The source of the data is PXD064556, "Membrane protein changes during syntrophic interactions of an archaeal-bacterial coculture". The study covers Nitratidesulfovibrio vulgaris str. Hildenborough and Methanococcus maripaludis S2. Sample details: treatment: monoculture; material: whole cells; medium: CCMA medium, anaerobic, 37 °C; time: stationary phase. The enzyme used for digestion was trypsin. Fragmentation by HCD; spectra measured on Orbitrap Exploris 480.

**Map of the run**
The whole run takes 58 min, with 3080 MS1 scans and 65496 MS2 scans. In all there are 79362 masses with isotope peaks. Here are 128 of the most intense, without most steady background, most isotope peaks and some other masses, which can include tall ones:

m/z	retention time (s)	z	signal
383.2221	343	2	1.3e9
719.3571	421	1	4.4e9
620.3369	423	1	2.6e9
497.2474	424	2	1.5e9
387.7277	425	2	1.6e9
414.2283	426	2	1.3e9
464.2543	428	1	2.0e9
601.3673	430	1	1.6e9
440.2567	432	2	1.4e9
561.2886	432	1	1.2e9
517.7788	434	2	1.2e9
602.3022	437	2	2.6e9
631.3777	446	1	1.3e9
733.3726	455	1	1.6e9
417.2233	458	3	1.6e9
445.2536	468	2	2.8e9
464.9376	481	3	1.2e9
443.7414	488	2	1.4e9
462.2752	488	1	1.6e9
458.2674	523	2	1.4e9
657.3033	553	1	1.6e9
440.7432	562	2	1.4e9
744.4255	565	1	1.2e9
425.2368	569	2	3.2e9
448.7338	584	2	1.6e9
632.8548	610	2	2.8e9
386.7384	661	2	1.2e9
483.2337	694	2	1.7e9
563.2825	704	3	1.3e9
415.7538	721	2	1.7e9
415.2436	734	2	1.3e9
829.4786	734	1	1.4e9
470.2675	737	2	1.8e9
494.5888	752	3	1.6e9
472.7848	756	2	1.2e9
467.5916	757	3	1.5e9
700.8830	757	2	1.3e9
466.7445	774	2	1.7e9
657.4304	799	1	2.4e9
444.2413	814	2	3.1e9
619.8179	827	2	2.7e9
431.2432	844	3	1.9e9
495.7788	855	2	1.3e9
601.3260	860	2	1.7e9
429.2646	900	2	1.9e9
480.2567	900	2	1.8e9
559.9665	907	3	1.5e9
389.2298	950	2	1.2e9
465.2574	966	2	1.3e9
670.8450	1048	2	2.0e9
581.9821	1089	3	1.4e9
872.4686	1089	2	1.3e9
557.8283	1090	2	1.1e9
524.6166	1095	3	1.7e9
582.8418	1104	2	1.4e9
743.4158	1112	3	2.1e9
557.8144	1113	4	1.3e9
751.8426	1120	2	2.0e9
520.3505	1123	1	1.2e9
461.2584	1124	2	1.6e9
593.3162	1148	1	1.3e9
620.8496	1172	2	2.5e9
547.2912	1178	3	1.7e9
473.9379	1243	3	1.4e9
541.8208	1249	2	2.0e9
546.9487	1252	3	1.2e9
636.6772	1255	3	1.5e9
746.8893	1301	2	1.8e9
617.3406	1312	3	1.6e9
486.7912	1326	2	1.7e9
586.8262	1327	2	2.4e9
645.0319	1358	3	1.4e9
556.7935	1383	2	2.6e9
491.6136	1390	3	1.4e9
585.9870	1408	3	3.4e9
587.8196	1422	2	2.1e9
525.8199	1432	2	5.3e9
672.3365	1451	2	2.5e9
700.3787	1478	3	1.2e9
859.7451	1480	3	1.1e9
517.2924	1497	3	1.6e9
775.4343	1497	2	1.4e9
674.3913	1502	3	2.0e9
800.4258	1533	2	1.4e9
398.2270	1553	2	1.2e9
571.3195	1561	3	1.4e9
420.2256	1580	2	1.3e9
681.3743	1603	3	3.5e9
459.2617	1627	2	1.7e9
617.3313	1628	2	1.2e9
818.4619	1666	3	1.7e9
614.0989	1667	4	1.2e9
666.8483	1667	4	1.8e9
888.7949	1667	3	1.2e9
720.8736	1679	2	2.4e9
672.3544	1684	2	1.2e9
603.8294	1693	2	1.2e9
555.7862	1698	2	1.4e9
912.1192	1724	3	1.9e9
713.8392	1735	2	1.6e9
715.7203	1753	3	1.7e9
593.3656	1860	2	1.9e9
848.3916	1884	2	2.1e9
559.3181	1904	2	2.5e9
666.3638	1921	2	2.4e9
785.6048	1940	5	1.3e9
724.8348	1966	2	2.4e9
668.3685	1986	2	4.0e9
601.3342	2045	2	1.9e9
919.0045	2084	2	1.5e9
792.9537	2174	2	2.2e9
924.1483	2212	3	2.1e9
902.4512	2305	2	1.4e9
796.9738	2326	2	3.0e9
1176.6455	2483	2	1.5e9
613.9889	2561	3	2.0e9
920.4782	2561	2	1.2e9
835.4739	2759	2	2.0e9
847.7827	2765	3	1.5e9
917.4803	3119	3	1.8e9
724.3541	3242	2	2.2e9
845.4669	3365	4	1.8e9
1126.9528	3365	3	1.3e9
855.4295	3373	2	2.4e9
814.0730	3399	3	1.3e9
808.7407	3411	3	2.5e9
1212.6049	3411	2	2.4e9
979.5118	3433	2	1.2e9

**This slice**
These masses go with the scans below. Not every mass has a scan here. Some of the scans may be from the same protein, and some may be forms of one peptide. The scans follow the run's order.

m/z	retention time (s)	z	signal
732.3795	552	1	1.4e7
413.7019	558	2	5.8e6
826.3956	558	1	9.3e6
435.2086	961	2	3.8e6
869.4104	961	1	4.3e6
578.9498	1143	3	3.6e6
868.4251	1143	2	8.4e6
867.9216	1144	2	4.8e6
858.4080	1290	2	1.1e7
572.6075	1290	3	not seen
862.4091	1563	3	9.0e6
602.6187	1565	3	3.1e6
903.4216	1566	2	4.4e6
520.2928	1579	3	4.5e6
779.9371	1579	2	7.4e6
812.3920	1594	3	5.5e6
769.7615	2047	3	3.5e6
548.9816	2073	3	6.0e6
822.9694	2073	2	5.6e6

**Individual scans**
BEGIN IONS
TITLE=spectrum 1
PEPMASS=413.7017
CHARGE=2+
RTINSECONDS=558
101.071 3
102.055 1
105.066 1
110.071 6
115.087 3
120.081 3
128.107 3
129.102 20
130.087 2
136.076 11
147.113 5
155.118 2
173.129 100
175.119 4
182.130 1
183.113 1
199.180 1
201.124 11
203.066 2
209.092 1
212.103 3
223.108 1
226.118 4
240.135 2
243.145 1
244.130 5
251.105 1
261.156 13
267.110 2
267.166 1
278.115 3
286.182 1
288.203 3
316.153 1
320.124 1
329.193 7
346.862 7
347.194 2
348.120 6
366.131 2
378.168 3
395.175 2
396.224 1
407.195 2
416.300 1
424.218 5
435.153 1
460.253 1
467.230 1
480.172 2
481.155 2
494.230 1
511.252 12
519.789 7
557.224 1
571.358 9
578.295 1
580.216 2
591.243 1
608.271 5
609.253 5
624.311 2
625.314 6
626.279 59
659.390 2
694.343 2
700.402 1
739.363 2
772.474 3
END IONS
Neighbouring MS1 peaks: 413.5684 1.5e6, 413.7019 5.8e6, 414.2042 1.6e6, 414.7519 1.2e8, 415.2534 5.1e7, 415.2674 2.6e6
Ions assigned:
m/z 147.113: y1 +K
m/z 261.156: y2 +N
m/z 424.218: y3 +Y
m/z 511.252: y4 +S
m/z 626.279: y5 +D
m/z 739.363: y6 +I
m/z 201.124: b2 +SI
m/z 316.153: b3 +D
m/z 129.102: y1-H2O
m/z 130.087: y1-NH3
m/z 243.145: y2-H2O
m/z 244.130: y2-NH3
m/z 407.195: y3-NH3
m/z 494.230: y4-NH3
m/z 608.271: y5-H2O
m/z 609.253: y5-NH3
m/z 183.113: b2-H2O
m/z 173.129: a2
m/z 203.066: DS internal
m/z 223.108: SY-CO internal
m/z 251.105: SY internal
m/z 278.115: YN internal
m/z 348.120: DSY-H2O internal
m/z 366.131: DSY internal
m/z 480.172: DSYN internal
m/z 136.076: Y immonium
Best match: SIDSYNK
P(correct): 0.99
Competing matches: none
Source protein: Uncharacterized protein (MMP0276, Q6M0J4)

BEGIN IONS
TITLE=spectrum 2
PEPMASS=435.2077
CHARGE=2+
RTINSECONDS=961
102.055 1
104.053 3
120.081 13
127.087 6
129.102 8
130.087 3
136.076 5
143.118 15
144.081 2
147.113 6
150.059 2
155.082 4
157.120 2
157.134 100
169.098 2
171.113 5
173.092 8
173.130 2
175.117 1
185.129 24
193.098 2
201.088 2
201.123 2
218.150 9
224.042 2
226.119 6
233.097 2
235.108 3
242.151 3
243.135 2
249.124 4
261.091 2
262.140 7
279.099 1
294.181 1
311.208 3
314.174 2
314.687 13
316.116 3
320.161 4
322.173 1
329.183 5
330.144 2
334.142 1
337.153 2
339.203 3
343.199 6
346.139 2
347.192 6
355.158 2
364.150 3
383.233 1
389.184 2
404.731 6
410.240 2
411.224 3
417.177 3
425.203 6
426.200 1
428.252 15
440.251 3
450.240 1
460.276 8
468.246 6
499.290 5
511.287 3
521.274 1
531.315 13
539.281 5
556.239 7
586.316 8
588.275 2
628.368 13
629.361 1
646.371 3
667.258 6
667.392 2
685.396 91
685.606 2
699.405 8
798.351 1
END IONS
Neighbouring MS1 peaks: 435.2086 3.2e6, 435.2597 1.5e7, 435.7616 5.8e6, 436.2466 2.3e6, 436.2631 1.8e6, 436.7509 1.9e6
Ions assigned:
m/z 147.113: y1 +K
m/z 262.140: y2 +D
m/z 425.203: y3 +Y
m/z 556.239: y4 +M
m/z 185.129: b2 +AL
m/z 314.174: b3 +E
m/z 129.102: y1-H2O
m/z 130.087: y1-NH3
m/z 334.142: y5-H2O++
m/z 157.134: a2
m/z 426.200: precursor-H2O++
m/z 102.055: E immonium
m/z 104.053: M immonium
m/z 136.076: Y immonium
Best match: ALEMYDK
P(correct): 0.95
Competing matches: none
Source protein: Uncharacterized protein (MMP0276, Q6M0J4)
Likely also present: AIGPALEAK [z=2] - y2 218.150, b3 242.151, b4 339.203, y3 347.192, b5 410.240, y4 460.276, y5 531.315, y6 628.368

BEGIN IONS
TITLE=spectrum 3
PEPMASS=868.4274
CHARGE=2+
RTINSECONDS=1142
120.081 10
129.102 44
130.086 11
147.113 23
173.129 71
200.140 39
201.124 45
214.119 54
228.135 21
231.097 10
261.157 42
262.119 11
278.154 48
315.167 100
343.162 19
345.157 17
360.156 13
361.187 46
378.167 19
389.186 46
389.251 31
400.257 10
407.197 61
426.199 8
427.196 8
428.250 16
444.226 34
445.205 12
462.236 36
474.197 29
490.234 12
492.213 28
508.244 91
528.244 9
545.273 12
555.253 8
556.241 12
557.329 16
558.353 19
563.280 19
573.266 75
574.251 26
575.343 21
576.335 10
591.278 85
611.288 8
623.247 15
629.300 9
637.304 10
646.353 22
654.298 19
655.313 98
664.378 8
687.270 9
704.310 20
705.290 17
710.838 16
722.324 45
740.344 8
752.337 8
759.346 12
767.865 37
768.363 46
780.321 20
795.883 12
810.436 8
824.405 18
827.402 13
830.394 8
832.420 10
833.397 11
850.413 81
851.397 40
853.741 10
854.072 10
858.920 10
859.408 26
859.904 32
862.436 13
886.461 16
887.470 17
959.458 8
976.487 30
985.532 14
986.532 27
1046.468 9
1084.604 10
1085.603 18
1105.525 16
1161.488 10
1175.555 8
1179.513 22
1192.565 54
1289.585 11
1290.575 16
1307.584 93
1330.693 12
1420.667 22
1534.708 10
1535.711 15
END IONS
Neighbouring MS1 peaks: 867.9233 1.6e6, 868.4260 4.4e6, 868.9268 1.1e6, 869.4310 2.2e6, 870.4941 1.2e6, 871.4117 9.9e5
Ions assigned:
m/z 147.113: y1 +K
m/z 261.157: y2 +N
m/z 389.251: y3 +K
m/z 862.436: y7
m/z 976.487: y8 +N
m/z 1105.525: y9 +E
m/z 1192.565: y10 +S
m/z 1307.584: y11 +D
m/z 654.298: y11++
m/z 1420.667: y12 +I
m/z 710.838: y12++
m/z 1534.708: y13 +N
m/z 767.865: y13++
m/z 824.405: y14++ +L
m/z 201.124: b2 +SL
m/z 315.167: b3 +N
m/z 428.250: b4 +I
m/z 759.346: b7 +DSE
m/z 129.102: y1-H2O
m/z 130.086: y1-NH3
m/z 959.458: y8-NH3
m/z 1289.585: y11-H2O
m/z 1290.575: y11-NH3
m/z 173.129: a2
m/z 400.257: a4
m/z 858.920: precursor-H2O++
m/z 859.408: precursor-NH3++
m/z 343.162: NID internal
m/z 474.197: SEAW internal
m/z 768.363: y13++ M+1
m/z 859.904: precursor-NH3++ M+1
m/z 1535.711: y13 M+1
Best match: SLNIDSENSEAWKNK isolated at M+1
P(correct): 0.99
Competing matches: none
Source protein: Uncharacterized protein (MMP0276, Q6M0J4)

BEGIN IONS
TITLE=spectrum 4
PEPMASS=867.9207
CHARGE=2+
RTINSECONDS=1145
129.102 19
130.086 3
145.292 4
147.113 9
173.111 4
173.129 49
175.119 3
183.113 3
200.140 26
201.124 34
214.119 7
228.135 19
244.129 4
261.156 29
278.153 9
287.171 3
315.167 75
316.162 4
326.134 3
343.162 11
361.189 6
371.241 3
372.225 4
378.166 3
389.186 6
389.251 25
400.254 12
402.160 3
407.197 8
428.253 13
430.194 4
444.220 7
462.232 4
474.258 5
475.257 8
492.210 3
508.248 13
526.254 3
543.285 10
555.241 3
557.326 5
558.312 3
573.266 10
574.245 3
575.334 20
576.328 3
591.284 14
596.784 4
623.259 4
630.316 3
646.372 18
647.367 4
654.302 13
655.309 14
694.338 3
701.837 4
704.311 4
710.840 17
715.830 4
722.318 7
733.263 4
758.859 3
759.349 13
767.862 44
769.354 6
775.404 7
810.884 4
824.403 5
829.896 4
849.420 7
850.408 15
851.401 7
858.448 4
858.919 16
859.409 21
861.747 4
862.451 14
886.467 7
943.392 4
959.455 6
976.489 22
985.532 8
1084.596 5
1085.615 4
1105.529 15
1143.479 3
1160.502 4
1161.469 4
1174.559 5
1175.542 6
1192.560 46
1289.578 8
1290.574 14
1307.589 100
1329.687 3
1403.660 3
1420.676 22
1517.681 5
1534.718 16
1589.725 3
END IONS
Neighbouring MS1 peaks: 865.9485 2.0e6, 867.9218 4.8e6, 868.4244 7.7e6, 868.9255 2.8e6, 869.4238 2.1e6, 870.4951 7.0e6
Ions assigned:
m/z 147.113: y1 +K
m/z 261.156: y2 +N
m/z 389.251: y3 +K
m/z 575.334: y4 +W
m/z 646.372: y5 +A
m/z 775.404: y6 +E
m/z 862.451: y7 +S
m/z 976.489: y8 +N
m/z 1105.529: y9 +E
m/z 1192.560: y10 +S
m/z 596.784: y10++
m/z 1307.589: y11 +D
m/z 654.302: y11++
m/z 1420.676: y12 +I
m/z 710.840: y12++
m/z 1534.718: y13 +N
m/z 767.862: y13++
m/z 824.403: y14++ +L
m/z 201.124: b2 +SL
m/z 315.167: b3 +N
m/z 428.253: b4 +I
m/z 543.285: b5 +D
m/z 630.316: b6 +S
m/z 759.349: b7 +E
m/z 1160.502: b11
m/z 129.102: y1-H2O
m/z 130.086: y1-NH3
m/z 244.129: y2-NH3
m/z 371.241: y3-H2O
m/z 372.225: y3-NH3
m/z 959.455: y8-NH3
m/z 1174.559: y10-H2O
m/z 1175.542: y10-NH3
m/z 1289.578: y11-H2O
m/z 1290.574: y11-NH3
m/z 1403.660: y12-NH3
m/z 701.837: y12-H2O++
m/z 1517.681: y13-NH3
m/z 758.859: y13-H2O++
m/z 183.113: b2-H2O
m/z 526.254: b5-NH3
m/z 1143.479: b11-NH3
m/z 173.129: a2
m/z 287.171: a3
m/z 400.254: a4
m/z 858.919: precursor-H2O++
m/z 859.409: precursor-NH3++
m/z 200.140: LN-CO internal
m/z 228.135: LN internal
m/z 343.162: NID internal
m/z 402.160: NSEA internal
m/z 430.194: NIDS internal
Best match: SLNIDSENSEAWKNK
P(correct): 0.99
Competing matches: none
Source protein: Uncharacterized protein (MMP0276, Q6M0J4)

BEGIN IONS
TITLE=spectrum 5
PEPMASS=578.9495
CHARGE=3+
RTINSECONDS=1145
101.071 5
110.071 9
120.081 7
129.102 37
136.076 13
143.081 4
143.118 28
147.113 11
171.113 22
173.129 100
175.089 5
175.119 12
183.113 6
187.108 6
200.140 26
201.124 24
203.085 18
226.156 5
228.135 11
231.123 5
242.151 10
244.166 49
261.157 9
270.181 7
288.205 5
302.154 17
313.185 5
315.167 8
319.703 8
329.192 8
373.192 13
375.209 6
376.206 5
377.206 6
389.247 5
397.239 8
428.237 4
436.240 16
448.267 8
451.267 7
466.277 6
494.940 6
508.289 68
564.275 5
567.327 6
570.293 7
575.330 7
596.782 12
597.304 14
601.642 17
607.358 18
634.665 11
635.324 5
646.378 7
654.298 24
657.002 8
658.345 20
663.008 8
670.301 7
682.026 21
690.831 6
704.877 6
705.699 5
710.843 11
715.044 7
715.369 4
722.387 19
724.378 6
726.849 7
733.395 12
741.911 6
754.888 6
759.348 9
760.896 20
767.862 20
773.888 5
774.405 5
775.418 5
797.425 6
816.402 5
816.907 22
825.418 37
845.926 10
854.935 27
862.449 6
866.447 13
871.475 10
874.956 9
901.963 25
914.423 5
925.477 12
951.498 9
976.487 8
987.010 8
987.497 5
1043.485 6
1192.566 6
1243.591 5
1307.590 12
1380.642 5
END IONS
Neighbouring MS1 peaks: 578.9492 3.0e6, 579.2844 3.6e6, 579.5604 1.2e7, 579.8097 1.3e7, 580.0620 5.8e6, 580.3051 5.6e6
The same neutral mass as scan 4, at another charge and at about the same time. Shared peaks include that scan's y7, y8, y10, y10++, y11, y11++, y12++ and y13++.
Ions assigned:
m/z 147.113: y1 +K
m/z 261.157: y2 +N
m/z 389.247: y3 +K
m/z 575.330: y4 +W
m/z 646.378: y5 +A
m/z 775.418: y6 +E
m/z 862.449: y7 +S
m/z 976.487: y8 +N
m/z 1192.566: y10 +SE
m/z 596.782: y10++
m/z 1307.590: y11 +D
m/z 654.298: y11++
m/z 710.843: y12++ +I
m/z 767.862: y13++ +N
m/z 201.124: b2 +SL
m/z 315.167: b3 +N
m/z 759.348: b7
m/z 129.102: y1-H2O
m/z 183.113: b2-H2O
m/z 173.129: a2
Best match: SLNIDSENSEAWKNK
P(correct): 0.99
Competing matches: none
Source protein: Uncharacterized protein (MMP0276, Q6M0J4)
Likely also present: TVKHTVESLREQGQDVGYIR [z=4] - y1 175.119, y2 288.205, y3 451.267, b4 466.277, y4 508.289, b5 567.327, y5 607.358, y6 722.387

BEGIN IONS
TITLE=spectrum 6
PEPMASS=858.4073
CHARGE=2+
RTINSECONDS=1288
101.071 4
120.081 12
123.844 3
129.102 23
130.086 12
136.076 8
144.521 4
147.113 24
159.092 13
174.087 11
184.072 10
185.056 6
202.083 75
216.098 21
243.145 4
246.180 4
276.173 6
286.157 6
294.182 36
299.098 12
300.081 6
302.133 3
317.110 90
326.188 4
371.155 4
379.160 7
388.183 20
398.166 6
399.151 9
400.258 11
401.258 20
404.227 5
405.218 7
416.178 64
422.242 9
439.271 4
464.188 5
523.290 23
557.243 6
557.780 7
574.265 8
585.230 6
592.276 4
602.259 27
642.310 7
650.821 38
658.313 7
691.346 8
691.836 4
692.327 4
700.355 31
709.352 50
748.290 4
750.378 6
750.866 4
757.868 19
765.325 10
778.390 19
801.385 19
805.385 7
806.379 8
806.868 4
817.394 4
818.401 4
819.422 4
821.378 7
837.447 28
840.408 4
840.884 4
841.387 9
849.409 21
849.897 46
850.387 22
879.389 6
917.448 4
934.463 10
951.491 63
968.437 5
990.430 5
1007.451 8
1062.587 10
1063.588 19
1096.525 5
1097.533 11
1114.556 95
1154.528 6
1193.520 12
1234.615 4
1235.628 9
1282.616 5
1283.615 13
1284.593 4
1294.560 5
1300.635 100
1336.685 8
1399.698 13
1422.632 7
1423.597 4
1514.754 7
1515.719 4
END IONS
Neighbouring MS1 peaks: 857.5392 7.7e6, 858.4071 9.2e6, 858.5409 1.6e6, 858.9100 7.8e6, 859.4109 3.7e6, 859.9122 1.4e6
Ions assigned:
m/z 147.113: y1 +K
m/z 294.182: y2 +F
m/z 422.242: y3 +Q
m/z 523.290: y4 +T
m/z 709.352: y6 +GE
m/z 837.447: y7 +K
m/z 951.491: y8 +N
m/z 1114.556: y9 +Y
m/z 557.780: y9++
m/z 1300.635: y10 +W
m/z 650.821: y10++
m/z 1399.698: y11 +V
m/z 700.355: y11++
m/z 757.868: y12++ +D
m/z 801.385: y13++ +S
m/z 202.083: b2 +NS
m/z 317.110: b3 +D
m/z 416.178: b4 +V
m/z 602.259: b5 +W
m/z 765.325: b6 +Y
m/z 1007.451: b8 +NK
m/z 1193.520: b10 +GE
m/z 1422.632: b12 +TQ
m/z 129.102: y1-H2O
m/z 130.086: y1-NH3
m/z 276.173: y2-H2O
m/z 404.227: y3-H2O
m/z 405.218: y3-NH3
m/z 691.346: y6-H2O
m/z 692.327: y6-NH3
m/z 934.463: y8-NH3
m/z 1097.533: y9-NH3
m/z 1282.616: y10-H2O
m/z 1283.615: y10-NH3
m/z 642.310: y10-NH3++
m/z 691.836: y11-NH3++
m/z 184.072: b2-H2O
m/z 185.056: b2-NH3
m/z 299.098: b3-H2O
m/z 300.081: b3-NH3
m/z 398.166: b4-H2O
m/z 399.151: b4-NH3
m/z 585.230: b5-NH3
m/z 748.290: b6-NH3
m/z 990.430: b8-NH3
m/z 174.087: a2
m/z 388.183: a4
m/z 574.265: a5
m/z 849.409: precursor-H2O++
m/z 849.897: precursor-NH3++
m/z 243.145: NK internal
m/z 286.157: VW internal
m/z 302.133: SDV internal
m/z 101.071: Q immonium
m/z 120.081: F immonium
m/z 136.076: Y immonium
m/z 159.092: W immonium
Best match: NSDVWYNKGETQFK
P(correct): 0.99
Competing matches: none
Source protein: Uncharacterized protein (MMP0276, Q6M0J4)

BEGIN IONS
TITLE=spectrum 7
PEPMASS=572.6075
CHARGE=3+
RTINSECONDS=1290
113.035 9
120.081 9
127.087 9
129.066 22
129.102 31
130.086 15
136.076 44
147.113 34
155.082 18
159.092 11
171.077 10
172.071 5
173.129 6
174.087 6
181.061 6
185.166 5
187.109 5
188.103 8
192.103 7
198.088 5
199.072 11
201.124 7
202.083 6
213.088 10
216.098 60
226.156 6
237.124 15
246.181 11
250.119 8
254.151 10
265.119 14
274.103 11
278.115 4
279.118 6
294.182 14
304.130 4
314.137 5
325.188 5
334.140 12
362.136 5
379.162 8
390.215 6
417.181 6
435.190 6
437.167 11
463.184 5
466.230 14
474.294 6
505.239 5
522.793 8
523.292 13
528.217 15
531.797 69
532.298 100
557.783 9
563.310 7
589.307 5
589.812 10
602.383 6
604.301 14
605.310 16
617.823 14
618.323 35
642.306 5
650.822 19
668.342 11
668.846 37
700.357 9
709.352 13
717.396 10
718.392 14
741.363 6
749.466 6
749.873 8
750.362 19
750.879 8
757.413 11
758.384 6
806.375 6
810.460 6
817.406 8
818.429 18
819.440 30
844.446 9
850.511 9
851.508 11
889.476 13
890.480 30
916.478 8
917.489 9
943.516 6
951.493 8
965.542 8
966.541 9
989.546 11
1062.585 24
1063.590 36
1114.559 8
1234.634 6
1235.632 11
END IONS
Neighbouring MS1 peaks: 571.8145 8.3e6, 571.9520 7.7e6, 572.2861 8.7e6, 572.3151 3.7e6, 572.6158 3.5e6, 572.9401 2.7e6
The same neutral mass as scan 6, in a different charge state and at about the same time. Shared peaks include scan 6's y2, y4, y6, y8, y9, y9++, y10++ and y11++.
Ions assigned:
m/z 147.113: y1 +K
m/z 294.182: y2 +F
m/z 523.292: y4 +TQ
m/z 709.352: y6 +GE
m/z 951.493: y8 +NK
m/z 1114.559: y9 +Y
m/z 557.783: y9++
m/z 650.822: y10++ +W
m/z 700.357: y11++ +V
m/z 202.083: b2 +NS
m/z 129.102: y1-H2O
m/z 130.086: y1-NH3
m/z 819.440: y7-H2O
m/z 642.306: y10-NH3++
m/z 174.087: a2
m/z 120.081: F immonium
m/z 136.076: Y immonium
m/z 159.092: W immonium
Best match: NSDVWYNKGETQFK
P(correct): 0.99
Competing matches: none
Source protein: Uncharacterized protein (MMP0276, Q6M0J4)
Likely also present: GPVATIVDASGR [z=2] - b2 155.082, b3 254.151, b4 325.188, y5 505.239, y7 717.396, y9 889.476

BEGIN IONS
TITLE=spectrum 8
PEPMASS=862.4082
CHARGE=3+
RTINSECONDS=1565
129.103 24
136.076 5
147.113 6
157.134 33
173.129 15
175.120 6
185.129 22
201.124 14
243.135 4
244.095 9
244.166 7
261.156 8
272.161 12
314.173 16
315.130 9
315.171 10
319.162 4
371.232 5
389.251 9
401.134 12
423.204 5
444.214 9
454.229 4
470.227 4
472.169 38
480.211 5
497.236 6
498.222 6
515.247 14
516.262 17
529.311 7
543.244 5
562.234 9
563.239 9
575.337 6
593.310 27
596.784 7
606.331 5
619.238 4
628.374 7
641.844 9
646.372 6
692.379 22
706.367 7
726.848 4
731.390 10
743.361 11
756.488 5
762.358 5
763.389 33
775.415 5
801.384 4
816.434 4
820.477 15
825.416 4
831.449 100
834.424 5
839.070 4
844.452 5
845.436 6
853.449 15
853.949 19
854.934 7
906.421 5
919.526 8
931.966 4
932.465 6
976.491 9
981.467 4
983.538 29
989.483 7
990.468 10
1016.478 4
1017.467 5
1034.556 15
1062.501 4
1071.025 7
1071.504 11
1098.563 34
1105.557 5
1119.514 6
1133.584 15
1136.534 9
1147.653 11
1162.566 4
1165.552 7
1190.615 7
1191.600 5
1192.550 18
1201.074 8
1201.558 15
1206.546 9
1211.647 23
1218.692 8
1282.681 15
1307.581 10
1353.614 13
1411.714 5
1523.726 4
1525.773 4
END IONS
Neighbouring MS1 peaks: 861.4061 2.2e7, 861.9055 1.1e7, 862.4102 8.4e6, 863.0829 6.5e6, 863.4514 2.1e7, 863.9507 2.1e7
Compared with scan 4, this peptide measures about 850.38 Da heavier. The peaks in common include scan 4's y3, y4, y5, y6, y8, y10, y10++ and y11. Shifted by that mass: that scan's b3 to 1165.552 (b10 here).
Ions assigned:
m/z 147.113: y1 +K
m/z 261.156: y2 +N
m/z 389.251: y3 +K
m/z 575.337: y4 +W
m/z 646.372: y5 +A
m/z 775.415: y6 +E
m/z 976.491: y8 +NS
m/z 1192.550: y10 +SE
m/z 596.784: y10++
m/z 1307.581: y11 +D
m/z 931.966: y16++
m/z 989.483: y17++ +D
m/z 1071.025: y18++ +Y
m/z 1136.534: y19++ +M
m/z 1201.074: y20++ +E
m/z 185.129: b2 +AL
m/z 314.173: b3 +E
m/z 1165.552: b10
m/z 129.103: y1-H2O
m/z 315.171: y5-NH3++
m/z 423.204: y7-NH3++
m/z 1062.501: y18-NH3++
m/z 157.134: a2
m/z 136.076: Y immonium
m/z 932.465: y16++ M+1
Best match: ALEMYDKSLNIDSENSEAWKNK
P(correct): 0.90
Competing matches: none
Source protein: Uncharacterized protein (MMP0276, Q6M0J4)

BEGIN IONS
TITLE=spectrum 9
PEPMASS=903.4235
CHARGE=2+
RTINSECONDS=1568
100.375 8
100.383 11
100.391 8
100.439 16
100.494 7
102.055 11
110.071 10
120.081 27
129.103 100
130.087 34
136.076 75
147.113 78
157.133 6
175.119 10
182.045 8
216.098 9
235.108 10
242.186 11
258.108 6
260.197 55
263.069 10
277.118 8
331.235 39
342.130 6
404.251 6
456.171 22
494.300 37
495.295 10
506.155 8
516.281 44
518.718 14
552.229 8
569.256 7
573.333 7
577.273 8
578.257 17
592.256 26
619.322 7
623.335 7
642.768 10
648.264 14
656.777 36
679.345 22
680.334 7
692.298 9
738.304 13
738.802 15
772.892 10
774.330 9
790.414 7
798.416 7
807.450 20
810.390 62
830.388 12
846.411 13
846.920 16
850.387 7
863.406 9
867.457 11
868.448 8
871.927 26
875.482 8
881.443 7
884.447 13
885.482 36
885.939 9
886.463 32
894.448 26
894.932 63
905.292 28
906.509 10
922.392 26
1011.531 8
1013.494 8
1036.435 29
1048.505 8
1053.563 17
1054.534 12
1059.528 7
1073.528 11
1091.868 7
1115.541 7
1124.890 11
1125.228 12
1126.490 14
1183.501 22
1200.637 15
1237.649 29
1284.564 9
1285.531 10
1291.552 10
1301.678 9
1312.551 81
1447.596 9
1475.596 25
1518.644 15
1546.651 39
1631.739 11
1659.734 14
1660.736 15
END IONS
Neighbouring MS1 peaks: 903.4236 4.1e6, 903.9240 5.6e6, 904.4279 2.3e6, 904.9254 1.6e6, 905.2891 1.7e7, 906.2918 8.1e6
Ions assigned:
m/z 147.113: y1 +K
m/z 260.197: y2 +L
m/z 331.235: y3 +A
m/z 494.300: y4 +Y
m/z 623.335: y5 +E
m/z 884.447: y7 +NF
m/z 1013.494: y8 +E
m/z 810.390: y13++
m/z 258.108: b3 +ADA
m/z 577.273: b5 +YR
m/z 692.298: b6 +D
m/z 922.392: b8 +TE
m/z 1036.435: b9 +N
m/z 518.718: b9++
m/z 1183.501: b10 +F
m/z 592.256: b10++
m/z 1312.551: b11 +E
m/z 656.777: b11++
m/z 1475.596: b12 +Y
m/z 738.304: b12++
m/z 1546.651: b13 +A
m/z 1659.734: b14 +L
m/z 129.103: y1-H2O
m/z 130.087: y1-NH3
m/z 242.186: y2-H2O
m/z 648.264: b11-NH3++
m/z 1518.644: a13
m/z 1631.739: a14
m/z 235.108: AY internal
m/z 277.118: FE internal
m/z 102.055: E immonium
m/z 120.081: F immonium
m/z 136.076: Y immonium
m/z 738.802: b12++ M+1
m/z 1660.736: b14 M+1
Best match: ADAYRDTENFEYALK
P(correct): 0.99
Competing matches: none
Source protein: Uncharacterized protein (MMP0276, Q6M0J4)

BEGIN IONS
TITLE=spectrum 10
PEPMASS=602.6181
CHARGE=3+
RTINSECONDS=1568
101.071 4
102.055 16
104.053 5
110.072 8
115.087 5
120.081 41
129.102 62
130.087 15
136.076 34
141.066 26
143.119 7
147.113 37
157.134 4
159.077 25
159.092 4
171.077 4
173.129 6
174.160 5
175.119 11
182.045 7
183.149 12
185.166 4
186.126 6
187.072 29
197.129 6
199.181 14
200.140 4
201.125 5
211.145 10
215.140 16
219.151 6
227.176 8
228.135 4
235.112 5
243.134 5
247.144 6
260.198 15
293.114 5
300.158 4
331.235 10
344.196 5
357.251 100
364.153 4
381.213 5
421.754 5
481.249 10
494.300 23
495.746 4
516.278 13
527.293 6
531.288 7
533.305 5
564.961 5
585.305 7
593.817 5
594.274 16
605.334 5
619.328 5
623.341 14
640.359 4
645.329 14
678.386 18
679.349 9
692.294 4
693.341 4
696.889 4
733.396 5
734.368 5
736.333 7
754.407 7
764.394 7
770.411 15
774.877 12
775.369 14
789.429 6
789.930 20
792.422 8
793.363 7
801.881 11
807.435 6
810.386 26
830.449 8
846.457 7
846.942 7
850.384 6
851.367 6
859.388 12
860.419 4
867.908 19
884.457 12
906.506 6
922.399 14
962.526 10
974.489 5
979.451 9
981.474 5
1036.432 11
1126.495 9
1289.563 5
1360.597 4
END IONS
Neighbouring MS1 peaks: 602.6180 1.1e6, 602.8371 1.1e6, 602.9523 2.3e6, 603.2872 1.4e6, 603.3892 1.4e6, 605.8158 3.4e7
The same neutral mass as scan 9, at another charge and at about the same time. The peaks in common include that scan's b9, y1, y2, y3, y4, y5, y7 and y13++.
Ions assigned:
m/z 147.113: y1 +K
m/z 260.198: y2 +L
m/z 331.235: y3 +A
m/z 494.300: y4 +Y
m/z 623.341: y5 +E
m/z 770.411: y6 +F
m/z 884.457: y7 +N
m/z 693.341: y11++
m/z 774.877: y12++ +Y
m/z 810.386: y13++ +A
m/z 867.908: y14++ +D
m/z 187.072: b2 +AD
m/z 692.294: b6
m/z 793.363: b7 +T
m/z 922.399: b8 +E
m/z 1036.432: b9 +N
m/z 129.102: y1-H2O
m/z 130.087: y1-NH3
m/z 605.334: y5-H2O
m/z 801.881: y13-NH3++
m/z 859.388: y14-NH3++
m/z 159.077: a2
m/z 364.153: EYA internal
m/z 102.055: E immonium
m/z 120.081: F immonium
m/z 136.076: Y immonium
Best match: ADAYRDTENFEYALK
P(correct): 0.99
Competing matches: none
Source protein: Uncharacterized protein (MMP0276, Q6M0J4)

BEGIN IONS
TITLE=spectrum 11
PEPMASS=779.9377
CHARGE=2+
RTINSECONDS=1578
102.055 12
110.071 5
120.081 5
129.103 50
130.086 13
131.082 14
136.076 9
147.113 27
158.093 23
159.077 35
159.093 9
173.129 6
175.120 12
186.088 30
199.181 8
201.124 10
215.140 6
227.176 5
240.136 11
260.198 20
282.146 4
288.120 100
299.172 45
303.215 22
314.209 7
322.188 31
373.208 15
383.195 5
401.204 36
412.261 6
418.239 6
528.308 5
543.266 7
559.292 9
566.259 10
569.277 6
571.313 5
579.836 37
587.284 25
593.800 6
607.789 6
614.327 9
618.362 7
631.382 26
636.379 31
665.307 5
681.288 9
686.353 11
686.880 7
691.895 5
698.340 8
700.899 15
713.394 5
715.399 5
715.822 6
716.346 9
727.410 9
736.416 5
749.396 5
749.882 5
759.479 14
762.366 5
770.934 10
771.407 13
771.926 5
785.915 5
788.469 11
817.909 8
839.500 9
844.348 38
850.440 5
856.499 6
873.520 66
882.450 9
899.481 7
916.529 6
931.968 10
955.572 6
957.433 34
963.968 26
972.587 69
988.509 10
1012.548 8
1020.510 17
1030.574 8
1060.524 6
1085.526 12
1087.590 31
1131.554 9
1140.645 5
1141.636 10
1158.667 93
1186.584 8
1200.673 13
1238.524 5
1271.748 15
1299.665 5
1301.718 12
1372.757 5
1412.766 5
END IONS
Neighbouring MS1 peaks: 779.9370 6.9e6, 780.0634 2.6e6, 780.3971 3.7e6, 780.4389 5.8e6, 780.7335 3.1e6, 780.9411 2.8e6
Ions assigned:
m/z 147.113: y1 +K
m/z 260.198: y2 +L
m/z 631.382: y6
m/z 759.479: y7 +K
m/z 873.520: y8 +N
m/z 972.587: y9 +V
m/z 1158.667: y10 +W
m/z 579.836: y10++
m/z 1271.748: y11 +I
m/z 636.379: y11++
m/z 700.899: y12++ +E
m/z 736.416: y13++ +A
m/z 159.077: b2 +SA
m/z 288.120: b3 +E
m/z 401.204: b4 +I
m/z 587.284: b5 +W
m/z 686.353: b6 +V
m/z 1186.584: b11
m/z 593.800: b11++
m/z 1299.665: b12 +L
m/z 1412.766: b13 +L
m/z 129.103: y1-H2O
m/z 130.086: y1-NH3
m/z 856.499: y8-NH3
m/z 1140.645: y10-H2O
m/z 1141.636: y10-NH3
m/z 691.895: y12-H2O++
m/z 727.410: y13-H2O++
m/z 383.195: b4-H2O
m/z 569.277: b5-H2O
m/z 131.082: a2
m/z 373.208: a4
m/z 559.292: a5
m/z 770.934: precursor-H2O++
m/z 173.129: SL-CO internal
m/z 199.181: LL-CO internal
m/z 201.124: SL internal
m/z 227.176: LL internal
m/z 314.209: SLL internal
m/z 102.055: E immonium
m/z 159.093: W immonium
Best match: SAEIWVNKGNSLLK
P(correct): 0.99
Competing matches: none
Source protein: Uncharacterized protein (MMP0276, Q6M0J4)
Likely also present: NAIIYEM[+15.9949]DATLGNQGLTVDKR [z=3] - y1 175.120, b2 186.088, b3 299.172, y2 303.215, y3 418.239, y5 618.362, y7 788.469, y8 916.529, y9 1030.574, y10 1087.590, y11 1200.673, y12 1301.718, y13 1372.757

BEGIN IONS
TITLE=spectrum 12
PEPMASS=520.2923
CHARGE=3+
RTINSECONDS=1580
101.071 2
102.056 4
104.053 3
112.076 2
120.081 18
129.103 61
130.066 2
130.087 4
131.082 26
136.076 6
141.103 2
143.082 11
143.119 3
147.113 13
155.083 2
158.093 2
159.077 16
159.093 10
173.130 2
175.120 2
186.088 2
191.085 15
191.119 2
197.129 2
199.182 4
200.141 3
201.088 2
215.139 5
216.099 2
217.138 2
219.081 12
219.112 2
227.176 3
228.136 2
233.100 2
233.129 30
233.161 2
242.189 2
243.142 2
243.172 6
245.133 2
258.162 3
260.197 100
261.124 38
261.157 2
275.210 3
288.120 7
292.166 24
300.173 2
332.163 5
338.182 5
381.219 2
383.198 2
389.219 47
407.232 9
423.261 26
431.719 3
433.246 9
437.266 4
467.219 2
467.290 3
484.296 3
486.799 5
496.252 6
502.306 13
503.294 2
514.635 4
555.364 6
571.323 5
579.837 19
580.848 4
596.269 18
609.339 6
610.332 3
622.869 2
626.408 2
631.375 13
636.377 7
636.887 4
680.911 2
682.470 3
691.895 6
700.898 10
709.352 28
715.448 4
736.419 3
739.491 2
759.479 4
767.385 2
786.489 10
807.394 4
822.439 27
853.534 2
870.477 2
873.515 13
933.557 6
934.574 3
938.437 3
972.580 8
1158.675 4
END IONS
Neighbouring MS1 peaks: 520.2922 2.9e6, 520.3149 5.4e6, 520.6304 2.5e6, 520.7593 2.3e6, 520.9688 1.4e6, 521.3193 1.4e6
Same neutral mass as scan 11, in a different charge state and at about the same time. Shared peaks include that scan's y7, y8, y9, y10, y10++, y11++, y12++ and y13++.
Ions assigned:
m/z 147.113: y1 +K
m/z 260.197: y2 +L
m/z 631.375: y6
m/z 759.479: y7 +K
m/z 873.515: y8 +N
m/z 437.266: y8++
m/z 972.580: y9 +V
m/z 486.799: y9++
m/z 1158.675: y10 +W
m/z 579.837: y10++
m/z 636.377: y11++ +I
m/z 700.898: y12++ +E
m/z 736.419: y13++ +A
m/z 159.077: b2 +SA
m/z 288.120: b3 +E
m/z 129.103: y1-H2O
m/z 130.087: y1-NH3
m/z 242.189: y2-H2O
m/z 243.172: y2-NH3
m/z 571.323: y10-NH3++
m/z 691.895: y12-H2O++
m/z 383.198: b4-H2O
m/z 131.082: a2
m/z 102.056: E immonium
m/z 159.093: W immonium
Best match: SAEIWVNKGNSLLK
P(correct): 0.99
Competing matches: none
Source protein: Uncharacterized protein (MMP0276, Q6M0J4)
Likely also present: SMLLEEYR [z=2] - y1 175.120, b2 219.081, b3 332.163, y2 338.182, y4 596.269, y5 709.352, y6 822.439

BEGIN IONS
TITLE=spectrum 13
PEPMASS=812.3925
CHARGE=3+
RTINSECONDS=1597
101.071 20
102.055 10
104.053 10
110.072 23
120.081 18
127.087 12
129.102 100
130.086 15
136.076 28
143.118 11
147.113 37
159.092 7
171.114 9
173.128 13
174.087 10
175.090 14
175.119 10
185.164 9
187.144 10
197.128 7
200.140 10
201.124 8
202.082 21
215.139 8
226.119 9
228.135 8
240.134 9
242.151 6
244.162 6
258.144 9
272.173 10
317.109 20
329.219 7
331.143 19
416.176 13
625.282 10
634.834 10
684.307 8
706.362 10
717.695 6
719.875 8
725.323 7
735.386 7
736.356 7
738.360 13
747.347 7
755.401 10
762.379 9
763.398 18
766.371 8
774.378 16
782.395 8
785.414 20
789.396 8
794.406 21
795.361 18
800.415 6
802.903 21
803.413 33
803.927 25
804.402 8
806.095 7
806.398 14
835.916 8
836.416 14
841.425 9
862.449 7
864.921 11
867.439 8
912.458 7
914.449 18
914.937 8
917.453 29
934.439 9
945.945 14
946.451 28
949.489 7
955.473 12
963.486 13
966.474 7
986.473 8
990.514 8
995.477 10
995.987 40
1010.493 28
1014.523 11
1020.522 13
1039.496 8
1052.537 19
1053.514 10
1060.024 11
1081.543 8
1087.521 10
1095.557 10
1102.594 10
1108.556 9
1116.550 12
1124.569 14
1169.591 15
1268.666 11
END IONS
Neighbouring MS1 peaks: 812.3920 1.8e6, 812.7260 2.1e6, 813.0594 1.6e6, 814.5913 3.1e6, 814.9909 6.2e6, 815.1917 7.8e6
Against scan 7, this peptide measures about 719.36 Da heavier. The peaks in common include scan 7's b2 and y1. Moved by the same mass, divided by the ion's charge: scan 7's y9++ to 917.453 (y15++ here), y10++ to 1010.493 (y16++ here), y11++ to 1060.024 (y17++ here).
Ions assigned:
m/z 147.113: y1 +K
m/z 625.282: y5
m/z 738.360: y6 +L
m/z 835.916: y14++
m/z 917.453: y15++ +Y
m/z 1010.493: y16++ +W
m/z 1060.024: y17++ +V
m/z 774.378: y19+++ +SD
m/z 202.082: b2 +NS
m/z 317.109: b3 +D
m/z 416.176: b4 +V
m/z 934.439: b16++
m/z 129.102: y1-H2O
m/z 130.086: y1-NH3
m/z 258.144: y2-H2O
m/z 1124.569: y9-NH3
m/z 174.087: a2
m/z 101.071: Q immonium
m/z 102.055: E immonium
m/z 120.081: F immonium
m/z 136.076: Y immonium
m/z 159.092: W immonium
m/z 836.416: y14++ M+1
Best match: NSDVWYNKGETQFKLGEYEK
P(correct): 0.90
Competing matches: none
Source protein: Uncharacterized protein (MMP0276, Q6M0J4)

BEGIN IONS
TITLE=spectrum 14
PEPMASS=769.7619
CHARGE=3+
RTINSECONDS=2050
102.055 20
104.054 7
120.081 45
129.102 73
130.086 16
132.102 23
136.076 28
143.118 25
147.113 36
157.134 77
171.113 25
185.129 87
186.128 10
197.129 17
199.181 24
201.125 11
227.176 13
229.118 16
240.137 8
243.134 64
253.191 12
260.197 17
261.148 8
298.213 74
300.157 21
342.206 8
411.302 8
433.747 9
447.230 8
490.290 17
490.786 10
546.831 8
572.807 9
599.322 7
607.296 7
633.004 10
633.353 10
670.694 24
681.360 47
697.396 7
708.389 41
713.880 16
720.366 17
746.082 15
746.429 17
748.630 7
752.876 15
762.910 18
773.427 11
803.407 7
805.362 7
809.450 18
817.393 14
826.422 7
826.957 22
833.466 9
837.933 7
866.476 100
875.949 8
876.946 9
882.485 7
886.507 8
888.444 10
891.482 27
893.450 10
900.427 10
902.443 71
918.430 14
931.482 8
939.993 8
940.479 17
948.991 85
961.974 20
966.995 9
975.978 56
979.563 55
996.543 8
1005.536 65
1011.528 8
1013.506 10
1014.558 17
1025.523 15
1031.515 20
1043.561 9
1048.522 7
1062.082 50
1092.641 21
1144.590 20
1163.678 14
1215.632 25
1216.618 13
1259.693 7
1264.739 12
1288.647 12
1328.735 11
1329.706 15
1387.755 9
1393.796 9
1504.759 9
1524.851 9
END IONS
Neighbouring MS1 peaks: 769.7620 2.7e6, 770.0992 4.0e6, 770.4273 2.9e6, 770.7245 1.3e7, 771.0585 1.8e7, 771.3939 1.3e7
Ions assigned:
m/z 147.113: y1 +K
m/z 260.197: y2 +L
m/z 681.360: y6
m/z 809.450: y7 +K
m/z 866.476: y8 +G
m/z 433.747: y8++
m/z 979.563: y9 +L
m/z 490.290: y9++
m/z 1092.641: y10 +L
m/z 546.831: y10++
m/z 1163.678: y11 +A
m/z 1264.739: y12 +T
m/z 1393.796: y13 +E
m/z 697.396: y13++
m/z 762.910: y14++ +M
m/z 826.957: y15++ +K
m/z 891.482: y16++ +E
m/z 948.991: y17++ +D
m/z 1005.536: y18++ +I
m/z 670.694: y18+++
m/z 1062.082: y19++ +L
m/z 708.389: y19+++
m/z 746.082: y20+++ +L
m/z 185.129: b2 +AL
m/z 298.213: b3 +L
m/z 411.302: b4 +I
m/z 1043.561: b9
m/z 1144.590: b10 +T
m/z 572.807: b10++
m/z 1215.632: b11 +A
m/z 1328.735: b12 +L
m/z 129.102: y1-H2O
m/z 130.086: y1-NH3
m/z 882.485: y16-H2O++
m/z 939.993: y17-H2O++
m/z 940.479: y17-NH3++
m/z 996.543: y18-H2O++
m/z 1025.523: b9-H2O
m/z 599.322: b11-H2O++
m/z 833.466: b16-H2O++
m/z 157.134: a2
m/z 143.118: LG-CO internal
m/z 171.113: LG internal
m/z 199.181: LL-CO internal
m/z 201.125: ID-CO internal
m/z 227.176: LL internal
m/z 229.118: ID internal
m/z 342.206: LID internal
m/z 102.055: E immonium
m/z 104.054: M immonium
m/z 136.076: Y immonium
Best match: ALLIDEKMETALLGKGNSYLK
P(correct): 0.99
Competing matches: none
Source protein: Uncharacterized protein (MMP0276, Q6M0J4)

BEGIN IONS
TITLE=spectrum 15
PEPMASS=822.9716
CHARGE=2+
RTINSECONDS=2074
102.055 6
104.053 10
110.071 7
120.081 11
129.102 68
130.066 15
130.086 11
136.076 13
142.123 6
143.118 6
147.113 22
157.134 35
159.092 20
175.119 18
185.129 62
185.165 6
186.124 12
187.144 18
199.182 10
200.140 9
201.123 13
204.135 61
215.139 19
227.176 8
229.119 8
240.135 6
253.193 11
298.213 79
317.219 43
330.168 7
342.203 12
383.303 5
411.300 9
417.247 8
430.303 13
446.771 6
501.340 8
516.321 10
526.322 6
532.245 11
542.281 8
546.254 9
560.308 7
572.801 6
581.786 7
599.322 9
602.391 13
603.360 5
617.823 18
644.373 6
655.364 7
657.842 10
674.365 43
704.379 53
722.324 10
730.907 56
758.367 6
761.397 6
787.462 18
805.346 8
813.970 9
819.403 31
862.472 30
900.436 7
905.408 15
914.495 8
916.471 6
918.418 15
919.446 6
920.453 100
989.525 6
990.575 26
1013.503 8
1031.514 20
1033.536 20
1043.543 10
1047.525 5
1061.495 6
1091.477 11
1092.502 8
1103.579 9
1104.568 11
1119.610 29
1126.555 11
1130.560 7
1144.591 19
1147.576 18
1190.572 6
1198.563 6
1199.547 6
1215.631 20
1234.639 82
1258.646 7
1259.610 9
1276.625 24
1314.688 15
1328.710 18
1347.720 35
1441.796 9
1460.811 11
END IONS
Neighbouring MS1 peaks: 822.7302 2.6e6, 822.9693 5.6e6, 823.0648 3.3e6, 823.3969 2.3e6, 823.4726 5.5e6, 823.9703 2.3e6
Compared with scan 14, this peptide measures about 662.34 Da lighter. The peaks in common include that scan's b3, b4, b9, b10, b10++, b11, b12 and y1. Shifted by that mass: that scan's y8 to 204.135 (y2 here), y9 to 317.219 (y3 here), y10 to 430.303 (y4 here), y11 to 501.340 (y5 here), y12 to 602.391 (y6 here).
Ions assigned:
m/z 147.113: y1 +K
m/z 204.135: y2 +G
m/z 317.219: y3 +L
m/z 430.303: y4 +L
m/z 501.340: y5 +A
m/z 602.391: y6 +T
m/z 862.472: y8 +ME
m/z 990.575: y9 +K
m/z 1119.610: y10 +E
m/z 560.308: y10++
m/z 1234.639: y11 +D
m/z 617.823: y11++
m/z 1347.720: y12 +I
m/z 674.365: y12++
m/z 1460.811: y13 +L
m/z 730.907: y13++
m/z 185.129: b2 +AL
m/z 298.213: b3 +L
m/z 411.300: b4 +I
m/z 526.322: b5 +D
m/z 655.364: b6 +E
m/z 914.495: b8 +KM
m/z 1043.543: b9 +E
m/z 1144.591: b10 +T
m/z 572.801: b10++
m/z 1215.631: b11 +A
m/z 1328.710: b12 +L
m/z 1441.796: b13 +L
m/z 129.102: y1-H2O
m/z 130.086: y1-NH3
m/z 186.124: y2-H2O
m/z 157.134: a2
m/z 383.303: a4
m/z 813.970: precursor-H2O++
m/z 199.182: LL-CO internal
m/z 201.123: ID-CO internal
m/z 227.176: LL internal
m/z 229.119: ID internal
m/z 342.203: LID internal
m/z 102.055: E immonium
m/z 104.053: M immonium
Best match: ALLIDEKMETALLGK
P(correct): 0.99
Competing matches: none
Source protein: Uncharacterized protein (MMP0276, Q6M0J4)
Likely also present: ITDANKDM[+15.9949]WVENITDGMVIER [z=3] - y1 175.119, b2 215.139, b3 330.168, y3 417.247, y6 704.379, b7 758.367, y7 819.403, b8 905.408, y8 920.453, y9 1033.536, y10 1147.576, y11 1276.625

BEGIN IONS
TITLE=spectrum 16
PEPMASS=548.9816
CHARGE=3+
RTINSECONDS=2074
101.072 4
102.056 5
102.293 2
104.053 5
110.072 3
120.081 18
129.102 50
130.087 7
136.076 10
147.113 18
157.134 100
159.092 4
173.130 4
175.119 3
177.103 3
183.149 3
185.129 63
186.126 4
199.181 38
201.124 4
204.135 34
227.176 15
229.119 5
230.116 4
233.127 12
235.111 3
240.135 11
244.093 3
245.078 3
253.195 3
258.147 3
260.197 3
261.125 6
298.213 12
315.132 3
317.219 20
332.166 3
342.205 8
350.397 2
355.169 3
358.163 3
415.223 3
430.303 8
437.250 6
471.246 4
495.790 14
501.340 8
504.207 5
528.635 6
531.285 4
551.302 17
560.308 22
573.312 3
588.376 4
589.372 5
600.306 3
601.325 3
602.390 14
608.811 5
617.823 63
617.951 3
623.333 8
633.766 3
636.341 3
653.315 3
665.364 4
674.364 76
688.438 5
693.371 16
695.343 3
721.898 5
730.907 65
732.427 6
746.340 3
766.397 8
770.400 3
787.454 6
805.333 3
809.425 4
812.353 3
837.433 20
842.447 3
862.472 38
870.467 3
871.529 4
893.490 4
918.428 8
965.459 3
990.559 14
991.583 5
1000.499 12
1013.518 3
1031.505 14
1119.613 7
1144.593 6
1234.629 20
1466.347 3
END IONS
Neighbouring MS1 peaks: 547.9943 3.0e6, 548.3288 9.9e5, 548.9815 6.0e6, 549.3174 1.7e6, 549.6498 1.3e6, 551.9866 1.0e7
The same neutral mass as scan 15, at another charge and at about the same time. Shared peaks include that scan's y8, y9, y10, y10++, y11, y11++, y12++ and y13++.
Ions assigned:
m/z 147.113: y1 +K
m/z 204.135: y2 +G
m/z 317.219: y3 +L
m/z 430.303: y4 +L
m/z 501.340: y5 +A
m/z 602.390: y6 +T
m/z 862.472: y8 +ME
m/z 990.559: y9 +K
m/z 495.790: y9++
m/z 1119.613: y10 +E
m/z 560.308: y10++
m/z 1234.629: y11 +D
m/z 617.823: y11++
m/z 674.364: y12++ +I
m/z 730.907: y13++ +L
m/z 787.454: y14++ +L
m/z 185.129: b2 +AL
m/z 298.213: b3 +L
m/z 1144.593: b10
m/z 129.102: y1-H2O
m/z 130.087: y1-NH3
m/z 186.126: y2-H2O
m/z 551.302: y10-H2O++
m/z 608.811: y11-H2O++
m/z 665.364: y12-H2O++
m/z 721.898: y13-H2O++
m/z 157.134: a2
m/z 199.181: LL-CO internal
m/z 201.124: ID-CO internal
m/z 227.176: LL internal
m/z 229.119: ID internal
m/z 240.135: EK-H2O internal
m/z 245.078: DE internal
m/z 258.147: EK internal
m/z 342.205: LID internal
m/z 358.163: IDE internal
m/z 415.223: ETAL internal
m/z 471.246: LIDE internal
m/z 102.056: E immonium
m/z 104.053: M immonium
Best match: ALLIDEKMETALLGK
P(correct): 0.99
Competing matches: none
Source protein: Uncharacterized protein (MMP0276, Q6M0J4)

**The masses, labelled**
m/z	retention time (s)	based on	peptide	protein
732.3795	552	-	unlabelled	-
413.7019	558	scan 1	SIDSYNK	Uncharacterized protein (Q6M0J4)
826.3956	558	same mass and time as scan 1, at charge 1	SIDSYNK	Uncharacterized protein (Q6M0J4)
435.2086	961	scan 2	ALEMYDK	Uncharacterized protein (Q6M0J4)
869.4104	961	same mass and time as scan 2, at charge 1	ALEMYDK	Uncharacterized protein (Q6M0J4)
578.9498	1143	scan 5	SLNIDSENSEAWKNK	Uncharacterized protein (Q6M0J4)
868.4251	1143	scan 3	SLNIDSENSEAWKNK isolated at M+1	Uncharacterized protein (Q6M0J4)
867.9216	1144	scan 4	SLNIDSENSEAWKNK	Uncharacterized protein (Q6M0J4)
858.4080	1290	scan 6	NSDVWYNKGETQFK	Uncharacterized protein (Q6M0J4)
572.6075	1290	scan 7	NSDVWYNKGETQFK	Uncharacterized protein (Q6M0J4)
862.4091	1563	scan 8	ALEMYDKSLNIDSENSEAWKNK	Uncharacterized protein (Q6M0J4)
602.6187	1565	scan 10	ADAYRDTENFEYALK	Uncharacterized protein (Q6M0J4)
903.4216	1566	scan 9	ADAYRDTENFEYALK	Uncharacterized protein (Q6M0J4)
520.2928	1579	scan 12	SAEIWVNKGNSLLK	Uncharacterized protein (Q6M0J4)
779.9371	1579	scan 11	SAEIWVNKGNSLLK	Uncharacterized protein (Q6M0J4)
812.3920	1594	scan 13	NSDVWYNKGETQFKLGEYEK	Uncharacterized protein (Q6M0J4)
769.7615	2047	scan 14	ALLIDEKMETALLGKGNSYLK	Uncharacterized protein (Q6M0J4)
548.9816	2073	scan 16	ALLIDEKMETALLGK	Uncharacterized protein (Q6M0J4)
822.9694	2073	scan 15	ALLIDEKMETALLGK	Uncharacterized protein (Q6M0J4)

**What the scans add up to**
- Scans 1, 2, 3, 4, 5, 6, 7, 8, 9, 10, 11, 12, 13, 14, 15 and 16: 10 peptides of Uncharacterized protein (MMP0276, Q6M0J4). These scans cover residues 58-71, 112-133, 160-207 and 236-250 of its 344 residues.